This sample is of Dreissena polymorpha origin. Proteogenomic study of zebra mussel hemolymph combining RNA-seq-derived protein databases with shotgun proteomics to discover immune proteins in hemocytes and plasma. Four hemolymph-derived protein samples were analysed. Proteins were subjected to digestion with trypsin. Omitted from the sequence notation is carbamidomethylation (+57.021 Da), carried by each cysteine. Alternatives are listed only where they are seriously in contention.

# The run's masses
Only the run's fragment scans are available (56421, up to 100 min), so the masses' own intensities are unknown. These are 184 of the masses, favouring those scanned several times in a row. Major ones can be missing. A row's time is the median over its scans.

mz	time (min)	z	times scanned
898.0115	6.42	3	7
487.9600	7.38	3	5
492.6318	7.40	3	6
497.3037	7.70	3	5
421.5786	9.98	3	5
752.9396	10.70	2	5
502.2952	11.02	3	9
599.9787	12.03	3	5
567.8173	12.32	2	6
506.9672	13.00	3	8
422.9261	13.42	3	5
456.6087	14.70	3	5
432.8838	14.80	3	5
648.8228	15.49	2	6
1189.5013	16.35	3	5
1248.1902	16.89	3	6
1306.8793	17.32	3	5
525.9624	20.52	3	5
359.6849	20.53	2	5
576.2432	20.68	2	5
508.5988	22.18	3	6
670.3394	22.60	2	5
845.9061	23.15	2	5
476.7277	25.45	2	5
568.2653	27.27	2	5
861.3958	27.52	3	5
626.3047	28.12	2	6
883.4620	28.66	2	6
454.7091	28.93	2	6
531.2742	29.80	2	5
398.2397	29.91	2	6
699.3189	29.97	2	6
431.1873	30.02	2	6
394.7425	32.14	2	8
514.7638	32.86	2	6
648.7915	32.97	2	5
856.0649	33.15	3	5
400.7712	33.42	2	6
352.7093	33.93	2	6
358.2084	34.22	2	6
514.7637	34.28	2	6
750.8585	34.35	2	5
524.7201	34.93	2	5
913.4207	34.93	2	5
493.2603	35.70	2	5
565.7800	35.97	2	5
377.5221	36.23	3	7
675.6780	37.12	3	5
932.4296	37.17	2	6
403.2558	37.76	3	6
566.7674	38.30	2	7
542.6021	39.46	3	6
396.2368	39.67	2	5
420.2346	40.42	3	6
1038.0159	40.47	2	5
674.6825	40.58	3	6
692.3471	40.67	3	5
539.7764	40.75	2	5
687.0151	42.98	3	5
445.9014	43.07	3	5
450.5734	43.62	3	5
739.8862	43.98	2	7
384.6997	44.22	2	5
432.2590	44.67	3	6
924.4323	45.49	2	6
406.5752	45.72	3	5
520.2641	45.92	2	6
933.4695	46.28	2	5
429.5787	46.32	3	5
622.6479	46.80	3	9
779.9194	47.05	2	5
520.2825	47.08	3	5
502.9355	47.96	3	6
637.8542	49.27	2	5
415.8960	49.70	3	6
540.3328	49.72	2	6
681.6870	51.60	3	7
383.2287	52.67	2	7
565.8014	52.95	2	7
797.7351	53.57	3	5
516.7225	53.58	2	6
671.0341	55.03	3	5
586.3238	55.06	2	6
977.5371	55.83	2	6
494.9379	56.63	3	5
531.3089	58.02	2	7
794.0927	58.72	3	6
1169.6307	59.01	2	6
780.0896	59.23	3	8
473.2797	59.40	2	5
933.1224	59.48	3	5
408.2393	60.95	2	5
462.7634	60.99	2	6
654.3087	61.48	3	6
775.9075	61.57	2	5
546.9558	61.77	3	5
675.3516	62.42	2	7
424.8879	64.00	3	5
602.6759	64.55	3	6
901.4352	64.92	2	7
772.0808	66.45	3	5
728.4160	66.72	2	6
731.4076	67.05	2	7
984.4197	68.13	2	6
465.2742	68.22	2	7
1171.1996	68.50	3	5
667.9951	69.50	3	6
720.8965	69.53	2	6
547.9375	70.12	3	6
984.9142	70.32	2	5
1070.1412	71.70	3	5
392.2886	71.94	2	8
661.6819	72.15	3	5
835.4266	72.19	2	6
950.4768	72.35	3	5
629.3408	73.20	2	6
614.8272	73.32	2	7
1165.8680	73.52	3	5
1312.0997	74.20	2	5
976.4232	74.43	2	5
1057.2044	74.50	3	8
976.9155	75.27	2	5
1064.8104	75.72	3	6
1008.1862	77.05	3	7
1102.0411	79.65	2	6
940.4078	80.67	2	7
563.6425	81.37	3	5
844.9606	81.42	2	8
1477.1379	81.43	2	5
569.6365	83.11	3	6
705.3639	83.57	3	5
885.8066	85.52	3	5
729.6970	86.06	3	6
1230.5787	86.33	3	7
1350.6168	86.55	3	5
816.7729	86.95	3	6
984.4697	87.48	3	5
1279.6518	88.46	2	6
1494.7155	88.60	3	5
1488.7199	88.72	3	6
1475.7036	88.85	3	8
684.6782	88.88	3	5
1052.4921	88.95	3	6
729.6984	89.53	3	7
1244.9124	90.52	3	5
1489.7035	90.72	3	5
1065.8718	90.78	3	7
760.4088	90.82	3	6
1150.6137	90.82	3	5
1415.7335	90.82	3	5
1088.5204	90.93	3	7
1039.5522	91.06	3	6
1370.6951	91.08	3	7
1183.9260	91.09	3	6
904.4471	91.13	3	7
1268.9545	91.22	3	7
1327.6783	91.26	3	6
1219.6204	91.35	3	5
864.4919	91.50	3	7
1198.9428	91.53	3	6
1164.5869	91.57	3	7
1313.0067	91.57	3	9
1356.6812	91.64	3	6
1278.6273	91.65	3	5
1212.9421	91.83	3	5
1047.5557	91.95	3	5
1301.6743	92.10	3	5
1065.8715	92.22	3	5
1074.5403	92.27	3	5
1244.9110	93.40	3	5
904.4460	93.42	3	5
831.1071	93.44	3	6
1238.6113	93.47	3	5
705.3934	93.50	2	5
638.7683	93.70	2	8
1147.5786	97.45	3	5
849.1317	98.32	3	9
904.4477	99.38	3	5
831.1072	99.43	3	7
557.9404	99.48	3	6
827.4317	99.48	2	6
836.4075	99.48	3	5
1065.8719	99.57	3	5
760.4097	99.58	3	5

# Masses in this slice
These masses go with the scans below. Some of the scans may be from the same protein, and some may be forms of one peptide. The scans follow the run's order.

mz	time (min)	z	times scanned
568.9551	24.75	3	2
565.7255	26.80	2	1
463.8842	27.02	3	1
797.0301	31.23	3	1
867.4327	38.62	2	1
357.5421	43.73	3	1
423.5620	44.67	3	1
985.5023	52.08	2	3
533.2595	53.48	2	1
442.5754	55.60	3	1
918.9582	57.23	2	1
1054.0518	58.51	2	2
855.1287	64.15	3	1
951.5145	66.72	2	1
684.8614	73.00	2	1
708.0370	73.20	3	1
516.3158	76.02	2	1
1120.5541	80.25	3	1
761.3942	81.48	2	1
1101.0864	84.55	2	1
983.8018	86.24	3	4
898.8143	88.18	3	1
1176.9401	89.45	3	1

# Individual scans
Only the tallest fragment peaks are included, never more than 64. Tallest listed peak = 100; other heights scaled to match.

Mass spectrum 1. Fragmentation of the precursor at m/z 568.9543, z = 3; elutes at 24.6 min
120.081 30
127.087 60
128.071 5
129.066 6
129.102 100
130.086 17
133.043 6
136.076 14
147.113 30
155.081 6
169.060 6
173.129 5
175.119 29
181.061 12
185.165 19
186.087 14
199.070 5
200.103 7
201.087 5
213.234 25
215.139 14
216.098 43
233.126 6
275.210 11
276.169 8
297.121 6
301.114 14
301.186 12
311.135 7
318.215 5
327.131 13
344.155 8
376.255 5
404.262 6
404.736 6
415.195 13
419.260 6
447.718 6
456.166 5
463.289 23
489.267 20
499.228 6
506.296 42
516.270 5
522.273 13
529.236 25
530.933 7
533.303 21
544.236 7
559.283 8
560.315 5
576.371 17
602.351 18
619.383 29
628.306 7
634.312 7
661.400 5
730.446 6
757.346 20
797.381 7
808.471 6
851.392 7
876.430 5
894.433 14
Candidates: unknown

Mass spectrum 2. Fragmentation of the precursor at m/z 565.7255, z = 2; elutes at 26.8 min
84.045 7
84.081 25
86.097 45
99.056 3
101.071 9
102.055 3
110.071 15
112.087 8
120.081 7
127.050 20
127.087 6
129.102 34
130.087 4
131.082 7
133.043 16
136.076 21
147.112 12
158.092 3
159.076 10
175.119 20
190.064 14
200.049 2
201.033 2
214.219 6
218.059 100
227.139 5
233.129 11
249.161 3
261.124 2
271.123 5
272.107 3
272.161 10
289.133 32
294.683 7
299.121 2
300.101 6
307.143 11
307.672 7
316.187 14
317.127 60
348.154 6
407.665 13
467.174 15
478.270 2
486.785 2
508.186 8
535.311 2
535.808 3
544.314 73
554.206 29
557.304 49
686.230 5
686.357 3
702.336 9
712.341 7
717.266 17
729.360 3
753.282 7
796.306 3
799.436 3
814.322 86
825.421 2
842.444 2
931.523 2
Candidates:
1. CGVPYSCCK - near certain
Labelled peaks:
mz,ion
218.06,b2
814.32,y6
317.13,b3
129.10,y1-H2O
289.13,a3
554.21,y4
84.08,K-NH3 immonium
136.08,Y immonium
717.27,y5
133.04,a1
467.17,y3
190.06,a2
407.67,y6²⁺
147.11,y1
307.14,y2
233.13,int(PY-CO)
508.19,int(PYSC)
348.15,int(PYS)
130.09,y1-NH3
796.31,y6-H2O
299.12,b3-H2O
261.12,int(PY)
200.05,b2-H2O

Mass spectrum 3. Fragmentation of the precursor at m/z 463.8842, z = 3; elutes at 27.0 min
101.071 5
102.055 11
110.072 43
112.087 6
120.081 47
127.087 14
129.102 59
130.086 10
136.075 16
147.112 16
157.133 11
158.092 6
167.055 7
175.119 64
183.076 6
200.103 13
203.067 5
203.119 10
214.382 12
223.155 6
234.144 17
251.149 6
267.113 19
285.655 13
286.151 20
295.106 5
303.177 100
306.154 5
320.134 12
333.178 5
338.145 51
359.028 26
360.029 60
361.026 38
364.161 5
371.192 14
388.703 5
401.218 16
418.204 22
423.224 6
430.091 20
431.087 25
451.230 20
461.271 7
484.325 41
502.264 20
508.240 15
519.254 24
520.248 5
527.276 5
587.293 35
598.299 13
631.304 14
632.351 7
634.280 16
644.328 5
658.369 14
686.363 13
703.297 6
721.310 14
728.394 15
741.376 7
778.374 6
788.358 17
Candidates:
1. AEHIFASDTDQR - near certain
Labelled peaks:
mz,ion
303.18,y2
175.12,y1
338.15,b3
120.08,F immonium
110.07,H immonium
519.25,y4
418.20,y3
286.15,y2-NH3
451.23,b4
634.28,y5
721.31,y6
598.30,b5
320.13,b3-H2O
102.06,E immonium
183.08,b2-H2O
158.09,y1-NH3
112.09,R-NH3 immonium
703.30,y6-H2O
101.07,Q immonium

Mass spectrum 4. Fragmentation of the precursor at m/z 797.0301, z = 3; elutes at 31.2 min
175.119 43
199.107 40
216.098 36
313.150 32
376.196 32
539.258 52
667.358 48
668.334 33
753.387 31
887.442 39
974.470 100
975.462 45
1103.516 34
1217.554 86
Candidates:
1. TPSQVDVSNNENESGYKYNSR via the M+1 peak - very likely
Labelled peaks:
mz,ion
974.47,y8
1217.55,y10
539.26,y4
667.36,y5
175.12,y1
199.11,b2
887.44,y7
216.10,int(SQ)
1103.52,y9
313.15,int(PSQ)
376.20,y3

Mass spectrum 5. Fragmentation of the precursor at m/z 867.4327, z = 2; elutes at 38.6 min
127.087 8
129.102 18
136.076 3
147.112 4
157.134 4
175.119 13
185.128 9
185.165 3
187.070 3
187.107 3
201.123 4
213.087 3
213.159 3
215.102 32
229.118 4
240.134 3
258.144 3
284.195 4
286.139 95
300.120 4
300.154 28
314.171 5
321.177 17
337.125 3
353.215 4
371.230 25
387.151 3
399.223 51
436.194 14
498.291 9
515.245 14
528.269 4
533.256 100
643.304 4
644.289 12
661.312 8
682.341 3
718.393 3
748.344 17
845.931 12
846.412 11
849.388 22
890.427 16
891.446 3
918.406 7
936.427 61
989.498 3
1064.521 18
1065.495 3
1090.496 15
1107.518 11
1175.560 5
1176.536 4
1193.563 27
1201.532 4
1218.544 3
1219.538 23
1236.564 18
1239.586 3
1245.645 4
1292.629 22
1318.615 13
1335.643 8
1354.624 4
Candidates:
1. VDALVEK(+43.01)STSQPDSSK - very likely
Labelled peaks:
mz,ion
533.26,y5
286.14,b3
936.43,y9
399.22,b4
215.10,b2
300.15,int(DAL)
371.23,a4
1219.54,y11-NH3
849.39,y8
129.10,y1-H2O
1236.56,y11
748.34,y7
321.18,y3
1090.50,y10-NH3
515.25,y5-H2O
1318.62,y12-NH3
644.29,y6-NH3
1107.52,y10
498.29,b5
185.13,int(AL)
1335.64,y12
661.31,y6
918.41,y9-H2O
157.13,int(AL-CO)
643.30,y6-H2O
147.11,y1
528.27,b10-H2O²⁺
284.20,int(ALV)
300.12,int(PDS)
229.12,int(VE)
201.12,int(VE-CO)
1218.54,y11-H2O
185.17,int(LV-CO)
213.09,int(PD)
213.16,int(LV)
187.07,int(DA)
187.11,a2
258.14,a3
387.15,int(PDSS)

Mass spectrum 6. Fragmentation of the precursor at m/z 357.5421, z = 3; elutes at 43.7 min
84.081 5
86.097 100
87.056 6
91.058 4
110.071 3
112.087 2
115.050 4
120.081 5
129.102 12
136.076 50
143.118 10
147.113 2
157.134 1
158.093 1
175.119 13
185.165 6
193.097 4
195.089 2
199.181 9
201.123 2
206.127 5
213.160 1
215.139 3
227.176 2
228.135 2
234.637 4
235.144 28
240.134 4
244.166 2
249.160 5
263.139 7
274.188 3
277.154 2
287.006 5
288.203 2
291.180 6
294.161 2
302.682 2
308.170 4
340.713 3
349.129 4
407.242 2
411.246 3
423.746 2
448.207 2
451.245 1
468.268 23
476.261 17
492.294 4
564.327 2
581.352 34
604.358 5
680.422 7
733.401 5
Candidates:
1. GGLYVLGHVR - near certain
Labelled peaks:
mz,ion
86.10,L/I immonium
136.08,Y immonium
581.35,y5
235.14,int(YV-CO)
468.27,y4
175.12,y1
680.42,y6
263.14,int(YV)
87.06,a2
291.18,y5²⁺
185.17,int(VL-CO)
249.16,int(LY-CO)
206.13,y3²⁺
234.64,y4²⁺
308.17,int(LGH)
115.05,b2
274.19,y2
340.71,y6²⁺
110.07,H immonium
411.25,y3
195.09,int(GH)
564.33,y5-NH3
277.15,int(LY)
112.09,R-NH3 immonium
407.24,int(VLGH)
228.14,b3
158.09,y1-NH3
451.25,y4-NH3
213.16,int(VL)

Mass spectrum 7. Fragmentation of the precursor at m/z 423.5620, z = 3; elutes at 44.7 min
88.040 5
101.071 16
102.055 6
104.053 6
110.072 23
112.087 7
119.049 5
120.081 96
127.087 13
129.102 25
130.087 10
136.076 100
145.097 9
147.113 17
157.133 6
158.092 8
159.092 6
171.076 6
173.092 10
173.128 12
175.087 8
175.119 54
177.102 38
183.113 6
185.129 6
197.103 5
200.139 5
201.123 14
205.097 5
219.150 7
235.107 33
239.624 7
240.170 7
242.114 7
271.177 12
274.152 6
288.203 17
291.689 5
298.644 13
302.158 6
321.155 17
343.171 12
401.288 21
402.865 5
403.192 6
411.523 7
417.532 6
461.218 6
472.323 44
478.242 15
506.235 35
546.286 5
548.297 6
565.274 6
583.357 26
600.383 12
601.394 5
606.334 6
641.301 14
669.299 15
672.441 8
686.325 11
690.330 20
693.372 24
Candidates:
1. GREYYQALLR - near certain
Labelled peaks:
mz,ion
136.08,Y immonium
175.12,y1
472.32,y4
506.24,b4
583.36,y5-NH3
401.29,y3
288.20,y2
101.07,Q immonium
669.30,b5
478.24,a4
641.30,a5
271.18,y2-NH3
343.17,b3
600.38,y5
158.09,y1-NH3
112.09,R-NH3 immonium
102.06,E immonium
606.33,y9²⁺
197.10,b2-NH3

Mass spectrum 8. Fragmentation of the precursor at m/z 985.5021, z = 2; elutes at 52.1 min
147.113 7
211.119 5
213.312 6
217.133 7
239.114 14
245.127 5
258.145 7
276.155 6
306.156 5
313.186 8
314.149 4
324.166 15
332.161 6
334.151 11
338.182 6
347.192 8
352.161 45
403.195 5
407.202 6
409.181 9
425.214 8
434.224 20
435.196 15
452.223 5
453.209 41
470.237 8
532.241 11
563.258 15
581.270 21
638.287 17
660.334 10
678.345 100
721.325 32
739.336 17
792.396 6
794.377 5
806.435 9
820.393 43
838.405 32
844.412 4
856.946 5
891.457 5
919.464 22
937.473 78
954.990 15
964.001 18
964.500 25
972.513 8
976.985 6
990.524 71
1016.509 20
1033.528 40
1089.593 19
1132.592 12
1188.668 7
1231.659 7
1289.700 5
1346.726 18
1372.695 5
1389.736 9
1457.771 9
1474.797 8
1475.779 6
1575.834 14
Candidates: unassigned

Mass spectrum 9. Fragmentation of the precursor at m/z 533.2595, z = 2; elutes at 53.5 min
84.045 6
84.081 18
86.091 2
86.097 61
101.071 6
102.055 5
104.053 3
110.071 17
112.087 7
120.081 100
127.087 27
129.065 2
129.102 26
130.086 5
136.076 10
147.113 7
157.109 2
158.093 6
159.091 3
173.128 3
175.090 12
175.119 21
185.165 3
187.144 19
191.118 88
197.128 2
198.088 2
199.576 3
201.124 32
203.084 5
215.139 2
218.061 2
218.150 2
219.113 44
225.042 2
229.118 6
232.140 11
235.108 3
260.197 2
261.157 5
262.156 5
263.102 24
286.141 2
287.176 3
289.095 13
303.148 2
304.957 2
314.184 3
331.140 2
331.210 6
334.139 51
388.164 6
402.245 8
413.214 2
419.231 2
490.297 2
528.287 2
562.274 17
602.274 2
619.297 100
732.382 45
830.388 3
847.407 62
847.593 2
Candidates:
1. AFDIGCAVGR - near certain
Labelled peaks:
mz,ion
120.08,F immonium
619.30,y6
191.12,a2
847.41,y8
86.10,L/I immonium
334.14,b3
732.38,y7
219.11,b2
201.12,int(DI-CO)
263.10,int(FD)
175.12,y1
562.27,y5
289.10,int(GCA)
232.14,y2
402.25,y4
112.09,R-NH3 immonium
158.09,y1-NH3
331.21,y3
388.16,int(GCAV)
229.12,int(DI)
235.11,int(FD-CO)
314.18,y3-NH3
830.39,y8-NH3
286.14,int(DIG)
157.11,y1-H2O
331.14,int(IGC)
602.27,y6-NH3
218.06,int(GC)

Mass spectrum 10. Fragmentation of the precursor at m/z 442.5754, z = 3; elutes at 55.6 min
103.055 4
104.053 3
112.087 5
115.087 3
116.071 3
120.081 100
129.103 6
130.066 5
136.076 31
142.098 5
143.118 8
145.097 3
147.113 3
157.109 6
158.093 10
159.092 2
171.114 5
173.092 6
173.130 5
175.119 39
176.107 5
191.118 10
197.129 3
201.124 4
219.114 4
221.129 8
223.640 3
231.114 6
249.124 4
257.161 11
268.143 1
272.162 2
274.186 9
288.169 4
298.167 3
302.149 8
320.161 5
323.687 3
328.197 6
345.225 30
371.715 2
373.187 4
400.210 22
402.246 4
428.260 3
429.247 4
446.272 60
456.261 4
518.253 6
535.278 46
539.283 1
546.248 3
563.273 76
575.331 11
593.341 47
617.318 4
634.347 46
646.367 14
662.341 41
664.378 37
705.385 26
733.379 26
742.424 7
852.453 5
Candidates:
1. RWGYVAFTAVR - near certain
Labelled peaks:
mz,ion
120.08,F immonium
563.27,b4
446.27,y4
593.34,y5
634.35,a5
535.28,a4
662.34,b5
175.12,y1
664.38,y6
136.08,Y immonium
345.23,y3
733.38,b6
705.39,a6
400.21,b3
646.37,y6-H2O
257.16,y2-NH3
575.33,y5-H2O
191.12,int(AF-CO)
158.09,y1-NH3
274.19,y2
221.13,int(FT-CO)
143.12,int(VA-CO)
173.09,int(TA)
157.11,y1-H2O
328.20,y3-NH3
518.25,b9-NH3²⁺
231.11,int(FT-H2O)
112.09,R-NH3 immonium
171.11,int(VA)
320.16,int(GYV)
219.11,int(AF)
429.25,y4-NH3
288.17,y5-H2O²⁺
249.12,int(FT)
145.10,int(TA-CO)
428.26,y4-H2O
223.64,y4²⁺
323.69,y6-H2O²⁺
546.25,b4-NH3
159.09,W immonium
272.16,int(TAV)

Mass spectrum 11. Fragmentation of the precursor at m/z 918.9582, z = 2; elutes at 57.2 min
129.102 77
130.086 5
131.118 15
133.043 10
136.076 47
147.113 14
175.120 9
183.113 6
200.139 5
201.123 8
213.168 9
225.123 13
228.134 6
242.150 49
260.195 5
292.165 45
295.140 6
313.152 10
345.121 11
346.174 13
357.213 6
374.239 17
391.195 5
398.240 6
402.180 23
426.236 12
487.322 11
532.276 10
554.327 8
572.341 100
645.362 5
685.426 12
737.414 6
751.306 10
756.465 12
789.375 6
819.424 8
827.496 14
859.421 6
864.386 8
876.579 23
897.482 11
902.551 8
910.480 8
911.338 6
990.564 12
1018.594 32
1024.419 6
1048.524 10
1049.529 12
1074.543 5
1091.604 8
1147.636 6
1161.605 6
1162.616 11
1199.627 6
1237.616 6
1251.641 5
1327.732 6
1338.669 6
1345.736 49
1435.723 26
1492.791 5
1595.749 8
Candidates:
1. LQCPSCTYAAIPTNIK - near certain
Labelled peaks:
mz,ion
572.34,y5
129.10,y1-H2O
242.15,b2
136.08,Y immonium
1435.72,y13
402.18,b3
374.24,y3
147.11,y1
827.50,y8
225.12,b2-NH3
685.43,y6
756.47,y7
990.56,y9
426.24,int(IPTN)
345.12,int(CPS)
133.04,C(cam) immonium
313.15,int(PTN)
1595.75,y14
1091.60,y10
554.33,y5-H2O
789.38,y14-H2O²⁺
1338.67,y12
295.14,int(PTN-H2O)
228.13,int(NI)
357.21,y3-NH3
130.09,y1-NH3
260.20,y2
200.14,int(NI-CO)
1251.64,y11

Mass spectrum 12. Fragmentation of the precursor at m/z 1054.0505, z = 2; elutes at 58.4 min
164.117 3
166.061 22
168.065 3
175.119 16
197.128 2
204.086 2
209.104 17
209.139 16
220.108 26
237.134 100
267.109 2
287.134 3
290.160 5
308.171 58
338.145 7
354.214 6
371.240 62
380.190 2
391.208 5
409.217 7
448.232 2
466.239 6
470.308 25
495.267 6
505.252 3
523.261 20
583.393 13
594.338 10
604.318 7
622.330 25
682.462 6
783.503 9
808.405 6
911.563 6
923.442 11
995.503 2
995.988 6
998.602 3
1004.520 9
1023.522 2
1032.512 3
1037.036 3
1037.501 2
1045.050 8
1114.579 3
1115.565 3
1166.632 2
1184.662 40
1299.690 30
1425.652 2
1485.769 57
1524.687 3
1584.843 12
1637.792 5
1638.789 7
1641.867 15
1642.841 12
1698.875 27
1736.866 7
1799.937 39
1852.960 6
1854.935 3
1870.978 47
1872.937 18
Candidates:
1. VHATGGVWDEGSQTVIVPVR - near certain
Labelled peaks:
mz,ion
237.13,b2
371.24,y3
308.17,b3
1485.77,y13
1870.98,y18
1184.66,y11
1799.94,y17
1299.69,y12
1698.88,y16
622.33,b7
470.31,y4
523.26,b6
209.10,int(HA)
175.12,y1
209.14,a2
1641.87,y15
583.39,y5
1584.84,y14
923.44,b9
594.34,a7
1004.52,y19²⁺
783.50,y7
1045.05,precursor-H2O²⁺
409.22,b4
1638.79,b16+i
604.32,b7-H2O
1736.87,b17
354.21,y3-NH3
808.41,b8
911.56,y8
995.99,y19-NH3²⁺
466.24,b5
1852.96,y18-H2O
682.46,y6
495.27,a6
391.21,b4-H2O
290.16,b3-H2O
1637.79,b16
998.60,y9
287.13,int(ATGG)
505.25,b6-H2O
1524.69,b15
995.50,y19-H2O²⁺
197.13,int(VP)
1425.65,b14
1166.63,y11-H2O
448.23,b5-H2O

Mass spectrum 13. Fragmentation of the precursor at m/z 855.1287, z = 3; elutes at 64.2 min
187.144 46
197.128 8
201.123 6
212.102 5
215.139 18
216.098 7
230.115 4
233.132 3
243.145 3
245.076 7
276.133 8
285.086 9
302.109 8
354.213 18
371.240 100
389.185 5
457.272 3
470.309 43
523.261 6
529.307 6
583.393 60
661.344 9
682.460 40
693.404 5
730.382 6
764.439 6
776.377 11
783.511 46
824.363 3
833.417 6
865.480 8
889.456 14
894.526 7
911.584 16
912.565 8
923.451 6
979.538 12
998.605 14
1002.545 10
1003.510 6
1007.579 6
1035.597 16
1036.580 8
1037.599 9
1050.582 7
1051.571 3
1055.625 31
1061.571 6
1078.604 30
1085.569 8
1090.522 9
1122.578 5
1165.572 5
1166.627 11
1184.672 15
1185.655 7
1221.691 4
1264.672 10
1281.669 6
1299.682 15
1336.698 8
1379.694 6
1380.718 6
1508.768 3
Against scan 12, this peptide measures about 456.28 Da heavier. Recurring here: scan 12's y3, y4, y5, y6, y7, y9, y11 and y12. Moved by the same mass: scan 12's b2 to 693.40 (b6 here), b3 to 764.44 (b7 here), b4 to 865.48 (b8 here), b6 to 979.54 (b10 here), b7 to 1078.60 (b11 here).
Candidates:
1. TIAK(+43.01)VHATGGVWDEGSQTVIVPVR - very likely
Labelled peaks:
mz,ion
371.24,y3
583.39,y5
783.51,y7
187.14,a2
470.31,y4
682.46,y6
1055.63,y10
1078.60,b11
215.14,b2
354.21,y3-NH3
911.58,y8
1184.67,y11
1299.68,y12
998.61,y9
979.54,b10
1166.63,y22-NH3²⁺
1264.67,b12
1037.60,y10-H2O
197.13,b2-H2O
865.48,b8
245.08,int(DE)
894.53,y8-NH3
216.10,int(SQ)
1281.67,y12-H2O
764.44,b7
1379.69,b13
1061.57,b11-NH3
201.12,int(TV)
212.10,int(QT-H2O)
693.40,b6
230.12,int(QT)
457.27,b4
1508.77,b14
243.15,int(AK(+43.01))

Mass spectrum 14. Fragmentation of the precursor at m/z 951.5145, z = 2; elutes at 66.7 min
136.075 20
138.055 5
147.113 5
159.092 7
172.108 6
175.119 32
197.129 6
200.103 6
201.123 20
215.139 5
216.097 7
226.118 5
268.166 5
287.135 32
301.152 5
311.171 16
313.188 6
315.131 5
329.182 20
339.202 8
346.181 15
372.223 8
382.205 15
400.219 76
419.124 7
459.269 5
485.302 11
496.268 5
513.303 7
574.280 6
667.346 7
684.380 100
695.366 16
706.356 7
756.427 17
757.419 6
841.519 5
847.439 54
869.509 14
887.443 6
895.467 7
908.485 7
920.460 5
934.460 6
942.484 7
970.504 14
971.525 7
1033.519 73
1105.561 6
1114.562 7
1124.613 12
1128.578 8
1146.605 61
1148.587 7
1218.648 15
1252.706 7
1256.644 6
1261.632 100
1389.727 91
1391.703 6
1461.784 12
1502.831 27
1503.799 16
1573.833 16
Candidates:
1. ISQAIKDLWYPQIGNR - near certain
Labelled peaks:
mz,ion
684.38,y6
1261.63,y10
1389.73,y11
400.22,b4
1033.52,y8
1146.61,y9
847.44,y7
287.14,int(SQA)
175.12,y1
136.08,Y immonium
329.18,b3
201.12,b2
756.43,b7
1573.83,y13
695.37,y11²⁺
311.17,b3-H2O
382.21,b4-H2O
346.18,y3
1218.65,b10
869.51,b8
372.22,a4
339.20,int(PQI)
216.10,int(SQ)
667.35,y6-NH3
159.09,W immonium
513.30,b5
172.11,int(QA-CO)
313.19,int(QAI)
200.10,int(QA)
226.12,int(PQ)
459.27,y4
841.52,a8

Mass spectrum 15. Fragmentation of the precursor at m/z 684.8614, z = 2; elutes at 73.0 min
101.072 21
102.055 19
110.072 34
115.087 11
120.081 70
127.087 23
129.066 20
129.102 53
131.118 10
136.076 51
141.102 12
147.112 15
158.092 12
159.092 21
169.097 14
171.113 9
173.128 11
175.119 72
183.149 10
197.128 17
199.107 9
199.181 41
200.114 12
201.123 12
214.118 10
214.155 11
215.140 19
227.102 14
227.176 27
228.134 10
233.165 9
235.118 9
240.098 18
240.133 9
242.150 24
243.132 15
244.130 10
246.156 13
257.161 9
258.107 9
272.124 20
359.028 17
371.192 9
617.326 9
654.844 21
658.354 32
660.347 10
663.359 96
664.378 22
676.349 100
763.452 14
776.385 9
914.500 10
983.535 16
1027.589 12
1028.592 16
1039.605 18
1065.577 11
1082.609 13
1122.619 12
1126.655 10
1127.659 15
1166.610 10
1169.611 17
Against scan 10, the neutral mass is about 43.00 Da heavier. Recurring here: scan 10's y1 and y6. Moved by the same mass: scan 10's b6 to 776.39.
Candidates:
1. (+43.01)-RWGYVAFTAVR - very likely
Labelled peaks:
mz,ion
676.35,precursor-NH3²⁺
175.12,y1
120.08,F immonium
136.08,Y immonium
664.38,y6
159.09,W immonium
1169.61,y10
983.54,y9
763.45,y7
200.11,b1
158.09,y1-NH3
776.39,b6
257.16,y2-NH3

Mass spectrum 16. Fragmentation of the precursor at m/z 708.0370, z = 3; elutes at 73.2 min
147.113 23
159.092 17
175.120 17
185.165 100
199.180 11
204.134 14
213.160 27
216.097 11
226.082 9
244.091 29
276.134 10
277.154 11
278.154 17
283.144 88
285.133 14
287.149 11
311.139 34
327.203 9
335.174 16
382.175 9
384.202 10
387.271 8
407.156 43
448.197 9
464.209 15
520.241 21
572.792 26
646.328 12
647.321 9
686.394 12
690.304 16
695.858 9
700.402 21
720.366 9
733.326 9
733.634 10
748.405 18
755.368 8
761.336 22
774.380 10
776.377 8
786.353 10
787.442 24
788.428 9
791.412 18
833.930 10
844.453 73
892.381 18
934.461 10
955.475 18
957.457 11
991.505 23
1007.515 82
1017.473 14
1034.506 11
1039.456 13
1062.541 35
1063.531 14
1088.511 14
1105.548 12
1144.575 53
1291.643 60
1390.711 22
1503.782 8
Candidates:
1. LVNEYLVFHYGSPSEVLR - near certain
Labelled peaks:
mz,ion
185.17,a2
1007.52,y9
844.45,y8
1291.64,y11
1144.58,y10
407.16,int(NEY)
244.09,int(NE)
213.16,b2
572.79,y10²⁺
1390.71,y12
700.40,y6
520.24,int(NEYL)
955.48,y16²⁺
175.12,y1
285.13,int(FH)
646.33,y11²⁺
216.10,int(NE-CO)
277.15,int(YL)
384.20,int(VFH)
833.93,y14²⁺
226.08,int(NE-H2O)
327.20,b3
448.20,int(FHY)
695.86,y12²⁺
387.27,y3
1503.78,y13

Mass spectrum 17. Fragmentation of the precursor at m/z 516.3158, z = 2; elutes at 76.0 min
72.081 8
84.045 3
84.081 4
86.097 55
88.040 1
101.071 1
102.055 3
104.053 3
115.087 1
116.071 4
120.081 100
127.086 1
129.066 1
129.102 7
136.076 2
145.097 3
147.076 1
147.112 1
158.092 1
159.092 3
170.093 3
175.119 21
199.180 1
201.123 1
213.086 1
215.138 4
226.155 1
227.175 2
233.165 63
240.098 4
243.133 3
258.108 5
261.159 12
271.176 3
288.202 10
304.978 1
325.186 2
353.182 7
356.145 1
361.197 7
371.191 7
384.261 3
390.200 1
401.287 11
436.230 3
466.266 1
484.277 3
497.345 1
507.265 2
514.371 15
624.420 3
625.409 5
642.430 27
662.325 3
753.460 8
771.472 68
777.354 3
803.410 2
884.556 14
Candidates:
1. FLEQLLIR - near certain
Labelled peaks:
mz,ion
120.08,F immonium
771.47,y6
233.17,a2
86.10,L/I immonium
642.43,y5
175.12,y1
514.37,y4
884.56,y7
261.16,b2
401.29,y3
288.20,y2
753.46,y6-H2O
353.18,int(LEQ-H2O)
371.19,int(LEQ)
258.11,int(EQ)
240.10,int(EQ-H2O)
215.14,int(LE-CO)
484.28,int(LEQL)
102.06,E immonium
243.13,int(LE)
84.05,E-H2O immonium
271.18,y2-NH3
384.26,y3-NH3
227.18,int(LL)
101.07,Q immonium
158.09,y1-NH3
390.20,b3
199.18,int(LL-CO)
497.35,y4-NH3

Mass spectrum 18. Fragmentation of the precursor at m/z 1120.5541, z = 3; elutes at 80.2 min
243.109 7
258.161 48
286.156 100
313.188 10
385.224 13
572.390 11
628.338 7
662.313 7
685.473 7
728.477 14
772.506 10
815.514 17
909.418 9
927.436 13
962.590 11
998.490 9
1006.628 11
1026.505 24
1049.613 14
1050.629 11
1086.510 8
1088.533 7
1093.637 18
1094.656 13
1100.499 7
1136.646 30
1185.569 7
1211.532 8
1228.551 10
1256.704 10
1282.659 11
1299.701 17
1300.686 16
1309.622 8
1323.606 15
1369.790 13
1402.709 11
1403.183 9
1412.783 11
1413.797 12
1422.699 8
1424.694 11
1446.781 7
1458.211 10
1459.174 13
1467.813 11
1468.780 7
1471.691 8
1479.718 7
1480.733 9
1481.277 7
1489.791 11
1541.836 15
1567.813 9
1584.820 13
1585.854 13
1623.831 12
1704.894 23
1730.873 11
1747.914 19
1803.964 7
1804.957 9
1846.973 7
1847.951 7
Candidates:
1. VWVQNQDYTNQHVYGDLYSSFSGVLLK(+43.01)R - toss-up
Labelled peaks:
mz,ion
286.16,b2
258.16,a2
1136.65,y10
1747.91,y15
1299.70,y11
815.51,y7
1049.61,y9
728.48,y6
385.22,b3
1584.82,y14
1413.80,y12+i
962.59,y8
572.39,y4
1282.66,y11-NH3
1412.78,y12
1730.87,y15-NH3
1567.81,y14-NH3
243.11,int(QN)
1479.72,y25-NH3²⁺
1846.97,y16

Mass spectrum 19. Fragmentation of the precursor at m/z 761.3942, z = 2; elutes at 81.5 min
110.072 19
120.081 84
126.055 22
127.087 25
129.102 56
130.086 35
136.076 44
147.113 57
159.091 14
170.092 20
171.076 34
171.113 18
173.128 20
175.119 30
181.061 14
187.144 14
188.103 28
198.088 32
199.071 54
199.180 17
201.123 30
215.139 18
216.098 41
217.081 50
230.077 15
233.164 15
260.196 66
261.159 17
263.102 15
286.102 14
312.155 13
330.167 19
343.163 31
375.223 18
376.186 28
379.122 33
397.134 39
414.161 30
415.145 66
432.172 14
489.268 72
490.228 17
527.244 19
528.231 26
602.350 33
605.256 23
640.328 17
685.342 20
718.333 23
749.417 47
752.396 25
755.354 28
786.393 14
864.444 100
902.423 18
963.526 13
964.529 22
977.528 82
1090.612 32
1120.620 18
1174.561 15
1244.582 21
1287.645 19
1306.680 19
Candidates:
1. QSSELIDFINDIK - near certain
Labelled peaks:
mz,ion
864.44,y7
120.08,F immonium
977.53,y8
489.27,y4
415.15,b4-NH3
260.20,y2
147.11,y1
129.10,y1-H2O
199.07,b2-NH3
217.08,int(SE)
749.42,y6
216.10,b2
130.09,y1-NH3
602.35,y5
198.09,b2-H2O
1090.61,y9
343.16,int(IND)
414.16,b4-H2O
755.35,b7-H2O
188.10,a2
376.19,int(IDF)
528.23,b5-NH3
1244.58,b11-H2O
527.24,b5-H2O
1306.68,y11
330.17,int(SEL)
375.22,y3
902.42,b8-H2O
640.33,b6-H2O
261.16,int(FI)
490.23,int(DFIN)
263.10,int(DF)
230.08,int(ND)
233.16,int(FI-CO)
286.10,b3-NH3
432.17,b4
312.16,int(SEL-H2O)

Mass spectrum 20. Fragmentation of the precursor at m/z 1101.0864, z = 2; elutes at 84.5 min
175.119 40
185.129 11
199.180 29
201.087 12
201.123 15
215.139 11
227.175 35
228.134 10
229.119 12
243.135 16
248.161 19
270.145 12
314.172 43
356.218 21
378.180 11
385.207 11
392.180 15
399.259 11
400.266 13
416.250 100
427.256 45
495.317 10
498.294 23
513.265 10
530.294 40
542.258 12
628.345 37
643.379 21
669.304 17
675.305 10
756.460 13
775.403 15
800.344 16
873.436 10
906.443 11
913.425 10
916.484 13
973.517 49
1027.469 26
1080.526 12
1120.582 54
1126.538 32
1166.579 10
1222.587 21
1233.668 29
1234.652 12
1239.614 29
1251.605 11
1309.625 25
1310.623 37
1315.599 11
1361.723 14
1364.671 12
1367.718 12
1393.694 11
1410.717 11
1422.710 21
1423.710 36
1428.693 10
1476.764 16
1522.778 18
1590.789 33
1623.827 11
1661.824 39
Candidates:
1. ILEALANDQLFGCILNPATK - near certain
Labelled peaks:
mz,ion
416.25,y4
1120.58,y10
973.52,y9
427.26,b4
314.17,int(LEA)
530.29,y5
1661.82,y15
227.18,b2
1590.79,y14
1233.67,y11
199.18,a2
643.38,y6
356.22,b3
248.16,y2
1476.76,y13
243.14,int(LE)
1361.72,y12
916.48,y8
756.46,y7
270.15,int(PAT)
201.09,int(EA)
185.13,int(AL)
215.14,int(LE-CO)
399.26,a4
385.21,int(EALA)
513.27,y5-NH3
1428.69,b13-NH3
228.13,int(LN)

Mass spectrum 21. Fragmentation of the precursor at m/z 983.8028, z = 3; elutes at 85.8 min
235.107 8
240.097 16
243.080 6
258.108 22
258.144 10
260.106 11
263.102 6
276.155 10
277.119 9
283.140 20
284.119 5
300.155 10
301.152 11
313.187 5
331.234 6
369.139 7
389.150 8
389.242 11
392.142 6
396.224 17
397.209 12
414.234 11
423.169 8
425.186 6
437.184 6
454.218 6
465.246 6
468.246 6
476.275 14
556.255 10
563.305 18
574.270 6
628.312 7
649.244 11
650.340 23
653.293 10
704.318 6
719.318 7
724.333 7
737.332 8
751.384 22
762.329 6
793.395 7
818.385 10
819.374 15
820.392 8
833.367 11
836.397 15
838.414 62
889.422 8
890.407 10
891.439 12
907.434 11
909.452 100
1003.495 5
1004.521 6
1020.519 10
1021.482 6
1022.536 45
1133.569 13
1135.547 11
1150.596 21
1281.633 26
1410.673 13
Candidates: unknown

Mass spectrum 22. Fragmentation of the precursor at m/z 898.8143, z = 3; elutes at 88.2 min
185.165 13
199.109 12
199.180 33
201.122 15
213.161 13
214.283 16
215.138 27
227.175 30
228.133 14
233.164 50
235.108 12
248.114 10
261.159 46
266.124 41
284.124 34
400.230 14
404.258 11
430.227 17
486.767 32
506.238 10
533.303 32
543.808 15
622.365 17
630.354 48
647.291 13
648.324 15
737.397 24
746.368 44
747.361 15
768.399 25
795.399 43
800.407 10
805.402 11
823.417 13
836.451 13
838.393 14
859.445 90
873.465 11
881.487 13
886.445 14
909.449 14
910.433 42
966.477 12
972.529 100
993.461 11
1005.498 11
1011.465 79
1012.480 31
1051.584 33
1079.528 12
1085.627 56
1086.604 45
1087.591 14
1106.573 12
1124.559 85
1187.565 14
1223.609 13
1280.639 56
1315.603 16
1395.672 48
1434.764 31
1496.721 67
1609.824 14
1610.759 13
Candidates:
1. GAHAYFVLLLLTDGVLTDFDETRK - near certain
Labelled peaks:
mz,ion
972.53,b9
859.45,b8
1124.56,y9
1011.47,y8
1496.72,y13
1085.63,b10
1280.64,y11
1395.67,y12
746.37,b7
795.40,y6
910.43,y7
266.12,b3
199.18,int(LL-CO)
486.77,b9²⁺
533.30,y4
227.18,int(LL)
215.14,int(LT)
430.23,b8²⁺
648.32,y5
1609.82,y14
185.17,int(VL-CO)
1223.61,y10
647.29,b6
213.16,int(VL)
235.11,int(AY)
993.46,y8-H2O
805.40,y14²⁺
404.26,y3
506.24,y8²⁺
248.11,b3-H2O

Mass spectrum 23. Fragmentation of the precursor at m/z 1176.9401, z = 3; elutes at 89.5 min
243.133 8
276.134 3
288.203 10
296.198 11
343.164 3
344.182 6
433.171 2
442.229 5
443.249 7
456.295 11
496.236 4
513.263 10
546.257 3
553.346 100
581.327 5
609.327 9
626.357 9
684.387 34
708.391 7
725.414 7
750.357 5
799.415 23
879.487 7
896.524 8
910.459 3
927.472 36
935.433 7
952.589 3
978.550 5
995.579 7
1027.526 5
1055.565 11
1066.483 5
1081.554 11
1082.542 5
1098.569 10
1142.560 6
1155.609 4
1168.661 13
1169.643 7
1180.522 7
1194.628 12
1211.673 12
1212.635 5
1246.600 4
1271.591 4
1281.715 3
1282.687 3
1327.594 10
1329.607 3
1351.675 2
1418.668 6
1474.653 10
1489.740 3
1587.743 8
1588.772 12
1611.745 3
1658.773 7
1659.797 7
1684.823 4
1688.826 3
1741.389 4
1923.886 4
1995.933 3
Candidates: not identified

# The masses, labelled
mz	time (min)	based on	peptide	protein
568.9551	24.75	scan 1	not assigned	-
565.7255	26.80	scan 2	CGVPYSCCK	Tetraspanin (A0A9D4EVY7)
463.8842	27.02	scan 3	AEHIFASDTDQR	Pyrroline-5-carboxylate reductase (A0A9D4DHC7)
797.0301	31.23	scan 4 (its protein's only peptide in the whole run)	TPSQVDVSNNENESGYKYNSR via the M+1 peak	Poly [ADP-ribose] polymerase 12 (A0A9D4BQM2) (rests on one peptide)
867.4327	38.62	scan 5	VDALVEK(+43.01)STSQPDSSK	Cytochrome c oxidase subunit 4 (A0A9D4E7E2)
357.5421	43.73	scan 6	GGLYVLGHVR	Solute carrier family 12 member 9 (A0A9D4JTH9)
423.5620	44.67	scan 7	GREYYQALLR	Uncharacterized protein (A0A9D4ERV6)
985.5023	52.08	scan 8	not assigned	-
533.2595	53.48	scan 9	AFDIGCAVGR	Methyltransferase type 11 domain-containing protein (A0A9D4R9N1)
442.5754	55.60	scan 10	RWGYVAFTAVR	C1q domain-containing protein (A0A9D4KSK7)
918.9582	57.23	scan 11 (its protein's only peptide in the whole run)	LQCPSCTYAAIPTNIK	Uncharacterized protein (A0A9D3YYN3) (rests on one peptide)
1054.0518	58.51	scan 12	VHATGGVWDEGSQTVIVPVR	C1q domain-containing protein (A0A9D4KSK7)
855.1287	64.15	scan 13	TIAK(+43.01)VHATGGVWDEGSQTVIVPVR	C1q domain-containing protein (A0A9D4KSK7)
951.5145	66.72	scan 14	ISQAIKDLWYPQIGNR	Cytochrome c oxidase subunit 4 (A0A9D4E7E2)
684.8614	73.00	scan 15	(+43.01)-RWGYVAFTAVR	C1q domain-containing protein (A0A9D4KSK7)
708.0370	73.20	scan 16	LVNEYLVFHYGSPSEVLR	Methyltransferase type 11 domain-containing protein (A0A9D4R9N1)
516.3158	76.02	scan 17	FLEQLLIR	Peptidase M16 C-terminal domain-containing protein (A0A9D4J5S5)
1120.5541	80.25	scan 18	VWVQNQDYTNQHVYGDLYSSFSGVLLK(+43.01)R (only a guess)	C1q domain-containing protein (A0A9D4KSK7), if the peptide is right
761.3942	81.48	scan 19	QSSELIDFINDIK	Solute carrier family 12 member 9 (A0A9D4JTH9)
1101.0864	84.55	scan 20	ILEALANDQLFGCILNPATK	a variant or close relative of Solute carrier family 12 member 9 (A0A9D4JTH9)
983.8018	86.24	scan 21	not assigned	-
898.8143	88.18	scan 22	GAHAYFVLLLLTDGVLTDFDETRK	VWFA domain-containing protein (A0A9D4E0M5)
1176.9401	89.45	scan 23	not assigned	-

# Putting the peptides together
- Scans 5 and 14: 2 peptides of Cytochrome c oxidase subunit 4 (DPMN_175870, A0A9D4E7E2). These scans cover residues 32-63 of its 206 residues.
- Scans 6, 19 and 20: 3 peptides of Solute carrier family 12 member 9 (DPMN_125933, A0A9D4JTH9) or of its close relatives.
- Scans 9 and 16: 2 peptides of Methyltransferase type 11 domain-containing protein (DPMN_101365, A0A9D4R9N1). These scans cover residues 49-66 and 99-108 of its 295 residues.
- Scans 10, 12, 13 and 15: 3 peptides of C1q domain-containing protein (DPMN_087545, A0A9D4KSK7). These scans cover residues 90-100 and 166-189 of its 222 residues. Scan 18 may belong here too.